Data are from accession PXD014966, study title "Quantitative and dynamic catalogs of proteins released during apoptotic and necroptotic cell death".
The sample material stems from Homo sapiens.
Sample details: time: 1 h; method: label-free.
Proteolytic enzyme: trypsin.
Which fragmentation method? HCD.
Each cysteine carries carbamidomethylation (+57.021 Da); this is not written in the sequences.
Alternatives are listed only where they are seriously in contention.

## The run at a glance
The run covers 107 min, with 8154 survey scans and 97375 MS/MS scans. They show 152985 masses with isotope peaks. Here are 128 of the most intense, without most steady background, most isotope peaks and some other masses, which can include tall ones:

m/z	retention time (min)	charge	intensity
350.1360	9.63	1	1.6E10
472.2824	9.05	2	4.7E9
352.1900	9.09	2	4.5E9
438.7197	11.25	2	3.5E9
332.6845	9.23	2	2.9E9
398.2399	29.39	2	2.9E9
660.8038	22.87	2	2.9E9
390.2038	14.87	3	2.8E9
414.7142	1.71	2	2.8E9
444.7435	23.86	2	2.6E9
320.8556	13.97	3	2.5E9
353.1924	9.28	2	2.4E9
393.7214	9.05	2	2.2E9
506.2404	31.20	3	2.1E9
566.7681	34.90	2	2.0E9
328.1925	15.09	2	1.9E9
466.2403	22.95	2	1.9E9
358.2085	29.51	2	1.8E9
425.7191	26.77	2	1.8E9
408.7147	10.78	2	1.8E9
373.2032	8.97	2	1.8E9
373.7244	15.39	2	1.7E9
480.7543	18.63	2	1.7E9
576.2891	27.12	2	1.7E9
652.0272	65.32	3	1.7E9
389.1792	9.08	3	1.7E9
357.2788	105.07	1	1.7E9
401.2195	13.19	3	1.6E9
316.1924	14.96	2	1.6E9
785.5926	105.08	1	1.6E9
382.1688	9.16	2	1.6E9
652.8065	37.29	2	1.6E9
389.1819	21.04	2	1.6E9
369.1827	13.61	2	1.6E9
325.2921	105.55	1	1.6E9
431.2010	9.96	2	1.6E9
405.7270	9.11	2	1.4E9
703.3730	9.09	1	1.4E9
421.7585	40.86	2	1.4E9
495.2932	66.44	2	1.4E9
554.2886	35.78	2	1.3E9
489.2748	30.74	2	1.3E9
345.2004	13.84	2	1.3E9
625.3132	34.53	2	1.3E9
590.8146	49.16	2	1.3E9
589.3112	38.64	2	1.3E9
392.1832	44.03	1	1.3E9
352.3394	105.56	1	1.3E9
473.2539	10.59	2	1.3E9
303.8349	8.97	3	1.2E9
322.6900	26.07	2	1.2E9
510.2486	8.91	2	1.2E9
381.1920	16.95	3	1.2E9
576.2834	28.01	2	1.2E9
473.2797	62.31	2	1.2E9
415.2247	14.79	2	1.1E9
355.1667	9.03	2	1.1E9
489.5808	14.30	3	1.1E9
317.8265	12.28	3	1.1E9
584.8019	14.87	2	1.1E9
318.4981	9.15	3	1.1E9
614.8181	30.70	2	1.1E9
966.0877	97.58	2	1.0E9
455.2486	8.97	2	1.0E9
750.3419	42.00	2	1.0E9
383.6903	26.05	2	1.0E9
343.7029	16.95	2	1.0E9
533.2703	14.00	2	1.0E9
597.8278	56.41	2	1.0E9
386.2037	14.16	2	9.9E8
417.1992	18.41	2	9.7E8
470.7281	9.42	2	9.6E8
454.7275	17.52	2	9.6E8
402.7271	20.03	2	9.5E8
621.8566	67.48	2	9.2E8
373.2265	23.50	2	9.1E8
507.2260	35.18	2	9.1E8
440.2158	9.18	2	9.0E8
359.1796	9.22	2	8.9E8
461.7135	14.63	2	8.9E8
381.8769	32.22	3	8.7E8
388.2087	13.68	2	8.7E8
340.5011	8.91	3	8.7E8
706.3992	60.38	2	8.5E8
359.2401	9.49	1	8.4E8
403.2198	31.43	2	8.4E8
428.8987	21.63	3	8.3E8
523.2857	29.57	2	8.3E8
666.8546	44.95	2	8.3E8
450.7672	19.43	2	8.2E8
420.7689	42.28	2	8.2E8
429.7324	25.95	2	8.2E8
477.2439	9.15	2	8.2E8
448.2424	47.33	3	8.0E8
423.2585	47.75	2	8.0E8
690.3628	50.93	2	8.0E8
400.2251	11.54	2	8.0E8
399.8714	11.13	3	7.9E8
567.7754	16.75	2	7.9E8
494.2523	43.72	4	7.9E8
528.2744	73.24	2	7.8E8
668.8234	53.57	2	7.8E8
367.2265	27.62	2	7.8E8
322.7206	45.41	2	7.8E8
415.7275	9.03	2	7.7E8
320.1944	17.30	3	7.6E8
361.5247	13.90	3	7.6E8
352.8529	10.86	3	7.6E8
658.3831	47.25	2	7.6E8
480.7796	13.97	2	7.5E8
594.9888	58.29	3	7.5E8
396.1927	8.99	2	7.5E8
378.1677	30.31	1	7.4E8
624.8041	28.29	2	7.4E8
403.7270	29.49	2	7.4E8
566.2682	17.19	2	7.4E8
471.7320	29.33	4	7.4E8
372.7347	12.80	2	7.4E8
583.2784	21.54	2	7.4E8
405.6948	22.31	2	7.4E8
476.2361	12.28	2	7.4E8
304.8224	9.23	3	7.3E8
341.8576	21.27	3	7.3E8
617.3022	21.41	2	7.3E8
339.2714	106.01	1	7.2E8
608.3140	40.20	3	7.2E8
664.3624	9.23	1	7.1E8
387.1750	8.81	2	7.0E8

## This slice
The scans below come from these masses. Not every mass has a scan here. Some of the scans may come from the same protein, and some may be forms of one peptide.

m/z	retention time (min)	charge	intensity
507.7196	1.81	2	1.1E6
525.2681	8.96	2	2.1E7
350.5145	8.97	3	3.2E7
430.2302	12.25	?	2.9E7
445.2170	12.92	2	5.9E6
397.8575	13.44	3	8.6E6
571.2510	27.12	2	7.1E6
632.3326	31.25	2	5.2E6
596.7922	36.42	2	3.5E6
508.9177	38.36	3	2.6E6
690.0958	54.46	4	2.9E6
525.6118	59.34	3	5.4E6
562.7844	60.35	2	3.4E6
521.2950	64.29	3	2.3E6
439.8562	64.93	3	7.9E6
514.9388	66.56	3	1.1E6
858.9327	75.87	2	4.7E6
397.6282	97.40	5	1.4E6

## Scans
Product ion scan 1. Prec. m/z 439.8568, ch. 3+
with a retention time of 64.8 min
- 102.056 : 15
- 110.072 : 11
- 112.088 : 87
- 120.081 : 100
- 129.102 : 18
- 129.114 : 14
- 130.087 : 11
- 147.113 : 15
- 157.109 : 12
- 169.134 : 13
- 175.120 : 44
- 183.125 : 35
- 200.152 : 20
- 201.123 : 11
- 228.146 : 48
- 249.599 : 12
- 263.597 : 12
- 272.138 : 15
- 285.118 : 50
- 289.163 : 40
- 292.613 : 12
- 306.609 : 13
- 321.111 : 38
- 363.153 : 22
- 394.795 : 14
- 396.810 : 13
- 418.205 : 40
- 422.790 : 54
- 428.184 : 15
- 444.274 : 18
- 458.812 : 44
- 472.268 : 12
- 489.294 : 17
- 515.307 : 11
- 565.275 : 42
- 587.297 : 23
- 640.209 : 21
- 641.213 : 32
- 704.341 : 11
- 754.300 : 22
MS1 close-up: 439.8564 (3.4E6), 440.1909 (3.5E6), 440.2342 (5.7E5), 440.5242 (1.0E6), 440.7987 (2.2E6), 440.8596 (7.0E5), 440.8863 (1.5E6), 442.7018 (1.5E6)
Ions assigned: none made
Peptide: no peptide assigned

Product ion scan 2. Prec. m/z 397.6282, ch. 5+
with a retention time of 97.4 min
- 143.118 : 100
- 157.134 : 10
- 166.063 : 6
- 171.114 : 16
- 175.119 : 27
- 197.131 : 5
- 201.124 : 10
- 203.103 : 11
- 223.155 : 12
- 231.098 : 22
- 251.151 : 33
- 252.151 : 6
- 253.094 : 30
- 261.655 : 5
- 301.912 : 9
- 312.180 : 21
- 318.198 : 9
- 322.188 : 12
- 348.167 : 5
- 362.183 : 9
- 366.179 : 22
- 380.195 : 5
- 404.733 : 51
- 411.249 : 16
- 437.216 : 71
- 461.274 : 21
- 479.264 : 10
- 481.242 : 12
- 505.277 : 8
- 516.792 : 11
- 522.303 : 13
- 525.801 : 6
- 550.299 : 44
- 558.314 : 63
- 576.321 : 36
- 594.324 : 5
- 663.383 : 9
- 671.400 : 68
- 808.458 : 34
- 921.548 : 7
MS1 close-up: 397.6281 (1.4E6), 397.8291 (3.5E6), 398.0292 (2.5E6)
Ions assigned: a2 = 143.12 | b2 = 171.11 | y1 = 175.12 | TE-28 internal = 203.10 | LH-28 internal = 223.16 | TE internal = 231.10 | LH internal = 251.15 | HD internal = 253.09 | y2 = 312.18 | ALH internal = 322.19 | EIH-18 internal = 362.18 | LHD internal = 366.18 | EIH internal = 380.20 | y6^2 = 404.73 | y3 = 411.25 | ALHD internal = 437.22 | y7^2 = 461.27 | LHDI internal = 479.26 | TEIH internal = 481.24 | y8-18^2 = 516.79 | y8^2 = 525.80 | y4 = 558.31 | y9^2 = 576.32 | y5 = 671.40 | y6 = 808.46 | y7 = 921.55
Peptide: GLALHDILTEIHLFVHR (confident, 99%)
Source protein: Replication factor C subunit 5 (RFC5, P40937)

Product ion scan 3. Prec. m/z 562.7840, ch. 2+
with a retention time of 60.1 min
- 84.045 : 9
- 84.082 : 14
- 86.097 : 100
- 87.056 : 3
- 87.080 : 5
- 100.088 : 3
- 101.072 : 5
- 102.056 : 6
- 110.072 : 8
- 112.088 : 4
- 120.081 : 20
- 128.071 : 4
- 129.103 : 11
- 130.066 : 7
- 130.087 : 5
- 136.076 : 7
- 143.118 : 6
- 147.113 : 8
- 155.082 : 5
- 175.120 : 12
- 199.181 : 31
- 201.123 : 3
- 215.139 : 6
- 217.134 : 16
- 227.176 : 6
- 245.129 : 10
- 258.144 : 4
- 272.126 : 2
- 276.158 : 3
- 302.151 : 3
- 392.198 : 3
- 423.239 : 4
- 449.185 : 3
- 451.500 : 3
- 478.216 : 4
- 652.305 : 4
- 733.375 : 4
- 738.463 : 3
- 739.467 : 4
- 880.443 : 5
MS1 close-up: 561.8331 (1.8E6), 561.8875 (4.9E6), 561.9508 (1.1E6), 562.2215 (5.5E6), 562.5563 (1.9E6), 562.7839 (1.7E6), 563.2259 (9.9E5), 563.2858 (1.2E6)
Ions assigned: imm E-18 = 84.05 | imm K-17 = 84.08 | imm L/I = 86.10 | imm E = 102.06 | imm F = 120.08 | y1-18 = 129.10 | y1-17 = 130.09 | y1 = 147.11 | IS internal = 201.12 | a2 = 217.13 | b2 = 245.13 | y2-18 = 258.14 | y2 = 276.16 | b3 = 392.20 | y4 = 478.22 | y7 = 733.38 | y8 = 880.44
Peptide: PFFAAISDEK (confident, 99%)
Source protein: HEAT repeat-containing protein 1 (HEATR1, Q9H583)

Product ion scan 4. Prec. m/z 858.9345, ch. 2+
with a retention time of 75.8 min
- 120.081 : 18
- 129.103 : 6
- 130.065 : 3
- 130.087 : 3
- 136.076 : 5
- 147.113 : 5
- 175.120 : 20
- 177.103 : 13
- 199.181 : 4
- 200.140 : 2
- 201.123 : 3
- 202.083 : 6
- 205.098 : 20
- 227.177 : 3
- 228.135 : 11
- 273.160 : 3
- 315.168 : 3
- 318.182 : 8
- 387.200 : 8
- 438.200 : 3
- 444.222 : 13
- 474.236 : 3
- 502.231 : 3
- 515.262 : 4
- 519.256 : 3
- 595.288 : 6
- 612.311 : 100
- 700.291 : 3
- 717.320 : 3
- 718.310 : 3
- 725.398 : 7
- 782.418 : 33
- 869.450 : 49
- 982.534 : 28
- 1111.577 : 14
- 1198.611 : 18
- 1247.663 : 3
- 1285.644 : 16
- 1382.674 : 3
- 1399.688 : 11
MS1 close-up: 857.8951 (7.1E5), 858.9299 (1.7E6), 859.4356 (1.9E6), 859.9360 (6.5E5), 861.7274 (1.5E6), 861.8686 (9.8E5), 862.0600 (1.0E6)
Ions assigned: imm F = 120.08 | y1 = 175.12 | a2 = 177.10 | LN-28 internal = 200.14 | LS internal = 201.12 | NS internal = 202.08 | b2 = 205.10 | LN internal = 228.14 | LNS internal = 315.17 | b3 = 318.18 | y3 = 387.20 | PAGPD internal = 438.20 | y4 = 444.22 | b5-17 = 502.23 | y5 = 515.26 | b5 = 519.26 | y6-17 = 595.29 | y6 = 612.31 | b7-18 = 717.32 | b7-17 = 718.31 | y7 = 725.40 | y8 = 782.42 | y9 = 869.45 | y10 = 982.53 | y11 = 1111.58 | y12 = 1198.61 | y13 = 1285.64 | y14 = 1399.69
Peptide: GFLNSSELSGLPAGPDR (confident, 99%)
Source protein: Elongation factor Ts, mitochondrial (TSFM, P43897)

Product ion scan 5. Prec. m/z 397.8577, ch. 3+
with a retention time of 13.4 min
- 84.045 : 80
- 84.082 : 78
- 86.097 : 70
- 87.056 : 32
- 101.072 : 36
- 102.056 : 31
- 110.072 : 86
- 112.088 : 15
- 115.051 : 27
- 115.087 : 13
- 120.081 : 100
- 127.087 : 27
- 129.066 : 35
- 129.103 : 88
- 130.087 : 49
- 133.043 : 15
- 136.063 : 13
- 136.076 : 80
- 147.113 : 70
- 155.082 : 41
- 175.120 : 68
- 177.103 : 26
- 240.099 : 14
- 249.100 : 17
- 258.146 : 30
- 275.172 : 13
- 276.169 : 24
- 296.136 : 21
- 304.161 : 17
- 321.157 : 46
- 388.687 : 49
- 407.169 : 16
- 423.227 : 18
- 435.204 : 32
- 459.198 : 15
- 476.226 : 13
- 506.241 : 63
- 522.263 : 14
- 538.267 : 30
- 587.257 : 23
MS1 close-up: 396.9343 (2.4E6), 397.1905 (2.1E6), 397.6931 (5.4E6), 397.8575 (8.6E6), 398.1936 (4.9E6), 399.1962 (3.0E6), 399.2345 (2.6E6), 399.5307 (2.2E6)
Ions assigned: imm Q-17 = 84.05 | imm K-17 = 84.08 | imm Q = 101.07 | imm H = 110.07 | y1-18 = 129.10 | y1-17 = 130.09 | imm C(cam) = 133.04 | imm Y = 136.08 | y1 = 147.11 | y2-17 = 258.15 | y2 = 275.17 | b3 = 296.14 | y3 = 435.20 | b4 = 459.20 | y4 = 506.24 | b5 = 587.26
Peptide: GTHYQVACQK (confident, 99%)
Source protein: DNA primase large subunit (PRIM2, P49643)

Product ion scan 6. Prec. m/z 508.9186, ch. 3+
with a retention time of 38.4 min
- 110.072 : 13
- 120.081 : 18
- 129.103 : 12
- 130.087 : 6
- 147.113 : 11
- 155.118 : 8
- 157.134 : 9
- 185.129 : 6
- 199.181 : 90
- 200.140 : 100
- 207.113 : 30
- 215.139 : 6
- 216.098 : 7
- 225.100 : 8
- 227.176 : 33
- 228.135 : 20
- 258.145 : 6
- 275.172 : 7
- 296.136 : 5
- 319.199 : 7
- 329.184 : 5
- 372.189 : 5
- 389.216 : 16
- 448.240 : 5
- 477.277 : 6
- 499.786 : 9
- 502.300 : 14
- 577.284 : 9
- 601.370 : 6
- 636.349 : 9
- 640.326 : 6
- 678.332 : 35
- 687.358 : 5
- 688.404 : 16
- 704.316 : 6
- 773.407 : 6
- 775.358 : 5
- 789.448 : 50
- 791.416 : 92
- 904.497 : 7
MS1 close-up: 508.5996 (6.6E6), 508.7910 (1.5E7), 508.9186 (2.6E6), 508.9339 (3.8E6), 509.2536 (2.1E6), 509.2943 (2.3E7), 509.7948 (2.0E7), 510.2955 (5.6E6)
Ions assigned: imm H = 110.07 | imm F = 120.08 | y1-18 = 129.10 | y1-17 = 130.09 | y1 = 147.11 | a2 = 207.11 | y2-17 = 258.15 | y2 = 275.17 | y5 = 687.36
Peptide: SFSQSSTLFQHQK (fairly confident, 90%)
Source protein: Zinc finger protein 22 (ZNF22, P17026)

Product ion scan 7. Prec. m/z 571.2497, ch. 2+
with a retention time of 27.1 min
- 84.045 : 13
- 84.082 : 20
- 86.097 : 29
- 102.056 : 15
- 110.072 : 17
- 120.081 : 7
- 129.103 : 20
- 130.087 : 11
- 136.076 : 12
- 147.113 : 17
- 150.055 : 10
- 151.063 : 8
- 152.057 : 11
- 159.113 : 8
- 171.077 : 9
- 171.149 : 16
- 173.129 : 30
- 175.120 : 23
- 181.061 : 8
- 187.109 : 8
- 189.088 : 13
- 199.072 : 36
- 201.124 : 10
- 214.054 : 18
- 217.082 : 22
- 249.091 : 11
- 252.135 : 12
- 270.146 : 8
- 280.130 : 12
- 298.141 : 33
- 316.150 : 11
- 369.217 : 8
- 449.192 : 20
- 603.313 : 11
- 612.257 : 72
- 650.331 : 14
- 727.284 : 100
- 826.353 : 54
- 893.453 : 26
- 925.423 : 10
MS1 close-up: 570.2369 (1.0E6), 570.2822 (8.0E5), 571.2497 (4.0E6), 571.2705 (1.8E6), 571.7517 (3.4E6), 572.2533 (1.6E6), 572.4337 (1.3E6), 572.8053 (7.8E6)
Ions assigned: imm E-18 = 84.05 | a1 = 102.06 | imm Y = 136.08 | SV-28 internal = 159.11 | y1 = 175.12 | SV internal = 187.11 | a2 = 189.09 | b2-18 = 199.07 | b2 = 217.08 | b3-18 = 298.14 | b3 = 316.15 | y3 = 449.19 | y4 = 612.26 | y5 = 727.28 | y6 = 826.35 | y7 = 925.42
Peptide: ESVVDYCNR (confident, 99%)
Source protein: Translocation protein SEC62 (SEC62, Q99442)

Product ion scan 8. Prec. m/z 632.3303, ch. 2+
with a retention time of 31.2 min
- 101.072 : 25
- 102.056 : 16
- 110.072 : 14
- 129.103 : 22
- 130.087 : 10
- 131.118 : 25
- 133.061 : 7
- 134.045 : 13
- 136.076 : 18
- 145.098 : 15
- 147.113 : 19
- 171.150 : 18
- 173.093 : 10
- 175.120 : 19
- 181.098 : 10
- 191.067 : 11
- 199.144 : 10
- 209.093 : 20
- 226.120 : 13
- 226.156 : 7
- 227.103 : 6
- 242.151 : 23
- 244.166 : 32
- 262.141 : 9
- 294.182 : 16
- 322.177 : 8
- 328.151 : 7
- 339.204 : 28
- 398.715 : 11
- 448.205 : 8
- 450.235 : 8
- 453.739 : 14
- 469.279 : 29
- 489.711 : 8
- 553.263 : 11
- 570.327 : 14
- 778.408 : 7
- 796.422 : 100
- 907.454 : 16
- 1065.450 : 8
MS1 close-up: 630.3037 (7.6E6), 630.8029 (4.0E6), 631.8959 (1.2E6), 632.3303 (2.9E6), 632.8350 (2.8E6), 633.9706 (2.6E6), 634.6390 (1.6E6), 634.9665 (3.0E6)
Ions assigned: imm Q = 101.07 | a1 = 102.06 | y1-18 = 129.10 | y1-17 = 130.09 | y1 = 147.11 | b2-18 = 209.09 | QP internal = 226.12 | y2-18 = 226.16 | b2 = 227.10 | IQ internal = 242.15 | y2 = 244.17 | b3-18 = 322.18 | PET internal = 328.15 | PIQ internal = 339.20 | y7^2 = 398.72 | b4-18 = 450.24 | y8-18^2 = 453.74 | y4 = 469.28 | PETPQ internal = 553.26 | y5 = 570.33 | y7-18 = 778.41 | y7 = 796.42 | y8-17 = 907.45
Peptide: EPIQPETPQPK (confident, 99%)
Source protein: DNA primase large subunit (PRIM2, P49643)

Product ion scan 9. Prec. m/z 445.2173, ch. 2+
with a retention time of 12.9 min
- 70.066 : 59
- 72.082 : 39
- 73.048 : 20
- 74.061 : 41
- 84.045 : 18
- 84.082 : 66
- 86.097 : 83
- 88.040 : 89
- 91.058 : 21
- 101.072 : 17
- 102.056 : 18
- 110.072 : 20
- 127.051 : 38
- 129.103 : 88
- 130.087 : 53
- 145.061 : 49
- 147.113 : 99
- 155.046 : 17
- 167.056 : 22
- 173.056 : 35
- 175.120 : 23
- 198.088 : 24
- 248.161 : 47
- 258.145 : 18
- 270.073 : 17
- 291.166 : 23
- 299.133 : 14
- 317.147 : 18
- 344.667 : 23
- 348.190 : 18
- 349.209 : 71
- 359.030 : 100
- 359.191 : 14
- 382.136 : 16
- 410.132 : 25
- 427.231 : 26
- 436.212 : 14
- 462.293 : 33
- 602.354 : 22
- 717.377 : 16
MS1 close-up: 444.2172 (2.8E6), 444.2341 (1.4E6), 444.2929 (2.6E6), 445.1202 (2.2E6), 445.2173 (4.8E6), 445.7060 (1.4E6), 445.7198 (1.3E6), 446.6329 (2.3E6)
Ions assigned: imm T = 74.06 | imm K-17 = 84.08 | imm L/I = 86.10 | a1 = 88.04 | y1-18 = 129.10 | y1-17 = 130.09 | a2 = 145.06 | y1 = 147.11 | b2-18 = 155.05 | b2 = 173.06 | y2 = 248.16 | b3-18 = 270.07 | y3 = 349.21 | y7^2 = 359.19 | b5-18 = 410.13 | parent-18^2 = 436.21 | y4 = 462.29 | y6 = 602.35 | y7 = 717.38
Peptide: DGDGT[Dehydrated]ITTK (tentative, 55%); alternatively DGD[Dehydrated]GTITTK (doubtful, 30%)
Localization is not certain.
Source protein: Calmodulin-1 (CALM1, P0DP23)

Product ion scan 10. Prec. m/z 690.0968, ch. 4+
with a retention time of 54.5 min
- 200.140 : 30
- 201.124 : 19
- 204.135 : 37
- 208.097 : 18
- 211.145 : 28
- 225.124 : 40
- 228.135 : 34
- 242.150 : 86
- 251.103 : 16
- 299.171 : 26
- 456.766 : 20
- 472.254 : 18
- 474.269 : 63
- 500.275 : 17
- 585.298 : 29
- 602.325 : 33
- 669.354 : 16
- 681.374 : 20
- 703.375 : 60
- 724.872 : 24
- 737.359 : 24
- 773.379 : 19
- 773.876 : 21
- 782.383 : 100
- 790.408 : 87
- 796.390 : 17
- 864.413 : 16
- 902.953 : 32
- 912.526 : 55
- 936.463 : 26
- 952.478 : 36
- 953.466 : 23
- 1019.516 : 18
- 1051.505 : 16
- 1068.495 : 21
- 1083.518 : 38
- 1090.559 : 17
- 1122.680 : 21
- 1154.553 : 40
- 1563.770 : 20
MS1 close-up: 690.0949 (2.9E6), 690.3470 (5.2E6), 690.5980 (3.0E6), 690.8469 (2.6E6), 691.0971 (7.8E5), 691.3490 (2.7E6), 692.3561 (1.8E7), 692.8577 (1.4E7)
Ions assigned: LN-28 internal = 200.14 | LS internal = 201.12 | y2 = 204.14 | PL internal = 211.15 | b2-17 = 225.12 | LN internal = 228.14 | b2 = 242.15 | SY internal = 251.10 | b8-17^2 = 456.77 | y5 = 474.27 | y6-17 = 585.30 | y6 = 602.33 | y7 = 703.38 | y8-17 = 773.38 | y8 = 790.41 | b16^2 = 902.95 | b8-17 = 912.53 | y9 = 953.47 | y10 = 1068.50
Peptide: LQPLLNHLSHSYTGQDYSTQGNVGK (fairly confident, 90%)
Source protein: DNA primase large subunit (PRIM2, P49643)

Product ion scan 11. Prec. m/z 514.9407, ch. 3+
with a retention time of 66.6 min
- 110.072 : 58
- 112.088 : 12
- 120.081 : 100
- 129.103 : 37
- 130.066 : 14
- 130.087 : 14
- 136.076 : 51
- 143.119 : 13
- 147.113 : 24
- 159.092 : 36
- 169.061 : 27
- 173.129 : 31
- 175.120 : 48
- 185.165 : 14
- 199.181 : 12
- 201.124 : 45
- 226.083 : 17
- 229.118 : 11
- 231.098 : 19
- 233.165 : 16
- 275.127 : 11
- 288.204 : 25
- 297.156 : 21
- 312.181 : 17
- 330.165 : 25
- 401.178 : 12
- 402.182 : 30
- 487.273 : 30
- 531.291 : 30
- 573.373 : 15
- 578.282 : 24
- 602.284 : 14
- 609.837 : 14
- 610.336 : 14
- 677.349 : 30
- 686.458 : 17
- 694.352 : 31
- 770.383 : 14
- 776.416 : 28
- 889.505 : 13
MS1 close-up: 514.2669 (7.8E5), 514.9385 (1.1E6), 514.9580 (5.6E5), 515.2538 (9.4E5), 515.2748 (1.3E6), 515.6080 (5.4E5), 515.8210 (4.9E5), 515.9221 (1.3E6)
Ions assigned: imm H = 110.07 | imm R-17 = 112.09 | b2 = 169.06 | y1 = 175.12 | b3 = 226.08 | y2 = 312.18 | TDL internal = 330.17 | y4 = 578.28 | y10^2 = 609.84 | y10^2 isotope = 610.34 | y5 = 677.35 | y6 = 776.42 | y7 = 889.51
Peptide: AN[Ammonia-loss]GVTDLLVVHEHR (leaning, 70%)
Source protein: U3 small nucleolar ribonucleoprotein protein IMP4 (IMP4, Q96G21), if the peptide is right

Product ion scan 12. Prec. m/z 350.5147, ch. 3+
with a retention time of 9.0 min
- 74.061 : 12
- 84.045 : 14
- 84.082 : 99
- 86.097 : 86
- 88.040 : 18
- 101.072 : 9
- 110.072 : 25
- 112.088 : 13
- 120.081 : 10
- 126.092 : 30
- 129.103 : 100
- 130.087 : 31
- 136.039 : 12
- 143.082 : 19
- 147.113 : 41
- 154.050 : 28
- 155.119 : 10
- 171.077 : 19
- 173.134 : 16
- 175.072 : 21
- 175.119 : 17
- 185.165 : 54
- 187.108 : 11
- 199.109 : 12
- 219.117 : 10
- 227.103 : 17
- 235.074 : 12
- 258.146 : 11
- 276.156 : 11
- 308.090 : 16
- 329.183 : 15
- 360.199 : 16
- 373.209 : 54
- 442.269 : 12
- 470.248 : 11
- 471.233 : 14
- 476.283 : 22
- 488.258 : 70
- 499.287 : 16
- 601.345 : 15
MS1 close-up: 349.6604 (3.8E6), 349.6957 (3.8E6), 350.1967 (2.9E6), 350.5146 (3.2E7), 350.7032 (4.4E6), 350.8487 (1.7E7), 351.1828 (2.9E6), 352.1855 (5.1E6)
Ions assigned: y1^2 = 74.06 | imm E-18 = 84.05 | imm K-17 = 84.08 | y1-18 = 129.10 | y1-17 = 130.09 | y1 = 147.11 | b2-64 = 171.08 | y3^2 = 187.11 | b2 = 235.07 | y2-18 = 258.15 | y2 = 276.16 | parent-64^3 = 329.18 | y3 = 373.21
Peptide: SM[Oxidation]VNTKPEK (confident, 99%)
Source protein: Hsp90 co-chaperone Cdc37 (CDC37, Q16543)

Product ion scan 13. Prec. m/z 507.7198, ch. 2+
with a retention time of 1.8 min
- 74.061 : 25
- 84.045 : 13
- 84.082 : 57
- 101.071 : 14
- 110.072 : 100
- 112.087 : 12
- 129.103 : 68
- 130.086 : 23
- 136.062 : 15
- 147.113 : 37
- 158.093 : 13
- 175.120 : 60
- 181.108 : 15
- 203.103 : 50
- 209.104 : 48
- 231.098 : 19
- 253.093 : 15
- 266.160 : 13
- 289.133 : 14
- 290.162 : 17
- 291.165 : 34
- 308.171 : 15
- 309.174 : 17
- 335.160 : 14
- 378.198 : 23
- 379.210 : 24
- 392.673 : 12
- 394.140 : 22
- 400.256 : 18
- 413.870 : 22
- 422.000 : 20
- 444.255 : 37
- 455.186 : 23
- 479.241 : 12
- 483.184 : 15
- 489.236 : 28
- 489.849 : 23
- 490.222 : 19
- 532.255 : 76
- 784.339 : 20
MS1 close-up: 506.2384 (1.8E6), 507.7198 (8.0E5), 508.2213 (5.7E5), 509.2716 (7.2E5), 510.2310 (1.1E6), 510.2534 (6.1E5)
Ions assigned: a1 = 74.06 | imm E-18 = 84.05 | imm K-17 = 84.08 | imm Q = 101.07 | imm H = 110.07 | y1-18 = 129.10 | y1-17 = 130.09 | y1 = 147.11 | a2 = 203.10 | b2 = 231.10 | y5^2 = 335.16 | y6^2 = 392.67 | a4 = 455.19 | b4 = 483.18 | y4 = 532.26 | y6 = 784.34
Peptide: TEDHPCQK (confident, 99%)
Source protein: DNA-directed RNA polymerase II subunit RPB9 (POLR2I, P36954)

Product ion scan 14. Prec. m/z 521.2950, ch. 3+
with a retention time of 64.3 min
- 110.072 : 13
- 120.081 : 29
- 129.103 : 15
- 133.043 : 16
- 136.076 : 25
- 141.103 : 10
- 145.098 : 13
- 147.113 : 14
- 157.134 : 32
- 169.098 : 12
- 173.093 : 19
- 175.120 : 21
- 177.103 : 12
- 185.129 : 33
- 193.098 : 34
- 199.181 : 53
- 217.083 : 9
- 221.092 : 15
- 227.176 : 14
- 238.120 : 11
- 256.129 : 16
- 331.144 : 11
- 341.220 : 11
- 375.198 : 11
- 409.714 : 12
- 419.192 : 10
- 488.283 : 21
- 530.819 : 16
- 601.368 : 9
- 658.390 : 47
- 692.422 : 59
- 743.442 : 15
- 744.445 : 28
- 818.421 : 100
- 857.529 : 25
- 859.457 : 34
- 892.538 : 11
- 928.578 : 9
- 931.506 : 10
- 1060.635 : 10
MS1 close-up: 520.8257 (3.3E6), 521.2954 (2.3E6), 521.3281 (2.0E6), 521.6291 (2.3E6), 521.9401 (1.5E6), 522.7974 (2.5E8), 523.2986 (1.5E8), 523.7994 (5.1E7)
Ions assigned: imm H = 110.07 | a2 = 145.10 | b2 = 173.09 | y1 = 175.12 | y10^2 = 530.82 | y6 = 692.42 | y8 = 892.54 | y10 = 1060.64
Peptide: ATDTLPASIPHVIAR (fairly confident, 90%)
Source protein: Actin-related protein 8 (ACTR8, Q9H981)

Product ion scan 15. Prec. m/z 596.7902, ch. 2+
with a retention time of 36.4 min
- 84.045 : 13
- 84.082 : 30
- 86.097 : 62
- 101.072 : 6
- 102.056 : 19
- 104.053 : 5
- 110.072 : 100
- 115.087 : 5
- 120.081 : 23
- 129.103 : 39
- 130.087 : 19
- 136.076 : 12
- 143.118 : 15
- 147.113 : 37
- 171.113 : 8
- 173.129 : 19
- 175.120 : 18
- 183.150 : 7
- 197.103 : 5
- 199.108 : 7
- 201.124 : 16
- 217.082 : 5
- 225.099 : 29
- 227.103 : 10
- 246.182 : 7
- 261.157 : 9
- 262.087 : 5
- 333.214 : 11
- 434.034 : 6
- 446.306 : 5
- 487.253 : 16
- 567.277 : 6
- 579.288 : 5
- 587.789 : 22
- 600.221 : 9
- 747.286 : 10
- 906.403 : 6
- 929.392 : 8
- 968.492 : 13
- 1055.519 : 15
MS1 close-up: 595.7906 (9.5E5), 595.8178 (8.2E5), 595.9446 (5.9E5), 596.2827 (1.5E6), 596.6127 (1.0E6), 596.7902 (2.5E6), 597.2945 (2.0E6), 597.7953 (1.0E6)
Ions assigned: imm K-17 = 84.08 | imm L/I = 86.10 | imm H = 110.07 | imm F = 120.08 | y1-18 = 129.10 | y1-17 = 130.09 | y1 = 147.11 | LS-28 internal = 173.13 | a2 = 197.10 | LS internal = 201.12 | b2 = 225.10 | y2 = 246.18 | y3 = 333.21 | parent-18^2 = 587.79 | b6 = 600.22 | b7 = 747.29 | b9-18 = 929.39 | y9 = 968.49 | y10 = 1055.52
Peptide: HSSGCAFLSVK (confident, 99%)
Source protein: Baculoviral IAP repeat-containing protein 5 (BIRC5, O15392)

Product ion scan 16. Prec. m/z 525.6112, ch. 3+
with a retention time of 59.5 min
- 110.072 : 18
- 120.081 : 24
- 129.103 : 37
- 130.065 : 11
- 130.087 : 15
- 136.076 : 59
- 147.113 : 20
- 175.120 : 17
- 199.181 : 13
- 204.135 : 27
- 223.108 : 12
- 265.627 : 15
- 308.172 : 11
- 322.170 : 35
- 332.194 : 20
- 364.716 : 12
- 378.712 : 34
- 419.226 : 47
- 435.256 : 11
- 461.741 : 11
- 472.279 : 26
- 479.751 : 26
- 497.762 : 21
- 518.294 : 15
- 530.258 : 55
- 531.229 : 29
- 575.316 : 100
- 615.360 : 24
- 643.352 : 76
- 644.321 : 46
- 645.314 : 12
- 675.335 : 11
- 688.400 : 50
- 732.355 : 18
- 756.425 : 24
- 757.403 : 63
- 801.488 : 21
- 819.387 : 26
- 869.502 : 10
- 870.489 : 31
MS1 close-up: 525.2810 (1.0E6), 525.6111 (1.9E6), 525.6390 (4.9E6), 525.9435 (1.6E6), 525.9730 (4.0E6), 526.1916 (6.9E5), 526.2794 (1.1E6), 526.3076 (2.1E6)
Ions assigned: imm F = 120.08 | y1-18 = 129.10 | y1-17 = 130.09 | y1 = 147.11 | a5 = 615.36 | b5 = 643.35 | y7 = 675.34 | y8 = 732.36 | y9 = 819.39
Peptide: REPFLLSGGDDGALK (fairly confident, 90%)
Source protein: Glutamate-rich WD repeat-containing protein 1 (GRWD1, Q9BQ67)
Likely interfering peptide: QPQGHLLLIGVSGAGK, 3+, precursor 525.64. Ions: y2 = 204.14 | y4 = 332.19 | y5 = 419.23 | y6 = 518.29 | y7 = 575.32 | y8 = 688.40 | y9 = 801.49

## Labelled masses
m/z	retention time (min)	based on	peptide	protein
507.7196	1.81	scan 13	TEDHPCQK	POLR2I
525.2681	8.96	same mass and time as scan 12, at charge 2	SM[Oxidation]VNTKPEK	CDC37
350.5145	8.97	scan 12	SM[Oxidation]VNTKPEK	CDC37
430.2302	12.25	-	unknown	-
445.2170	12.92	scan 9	DGDGT[Dehydrated]ITTK (site uncertain)	CALM1
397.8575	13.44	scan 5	GTHYQVACQK	PRIM2
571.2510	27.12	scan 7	ESVVDYCNR	SEC62
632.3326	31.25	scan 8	EPIQPETPQPK	PRIM2
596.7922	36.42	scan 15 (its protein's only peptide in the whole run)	HSSGCAFLSVK	BIRC5 (rests on one peptide)
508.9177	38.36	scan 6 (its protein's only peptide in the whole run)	SFSQSSTLFQHQK	ZNF22 (rests on one peptide)
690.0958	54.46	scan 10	LQPLLNHLSHSYTGQDYSTQGNVGK	PRIM2
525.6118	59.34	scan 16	REPFLLSGGDDGALK	GRWD1
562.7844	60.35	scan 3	PFFAAISDEK	HEATR1
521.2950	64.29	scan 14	ATDTLPASIPHVIAR	ACTR8
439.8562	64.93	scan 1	unknown	-
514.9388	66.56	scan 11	AN[Ammonia-loss]GVTDLLVVHEHR (uncertain)	IMP4, if the peptide is right
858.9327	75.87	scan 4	GFLNSSELSGLPAGPDR	TSFM
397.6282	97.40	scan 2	GLALHDILTEIHLFVHR	RFC5

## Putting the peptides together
- Scans 5, 8 and 10: 3 peptides of DNA primase large subunit (PRIM2, P49643). These scans cover residues 246-270, 417-426 and 464-474 of its 509 residues.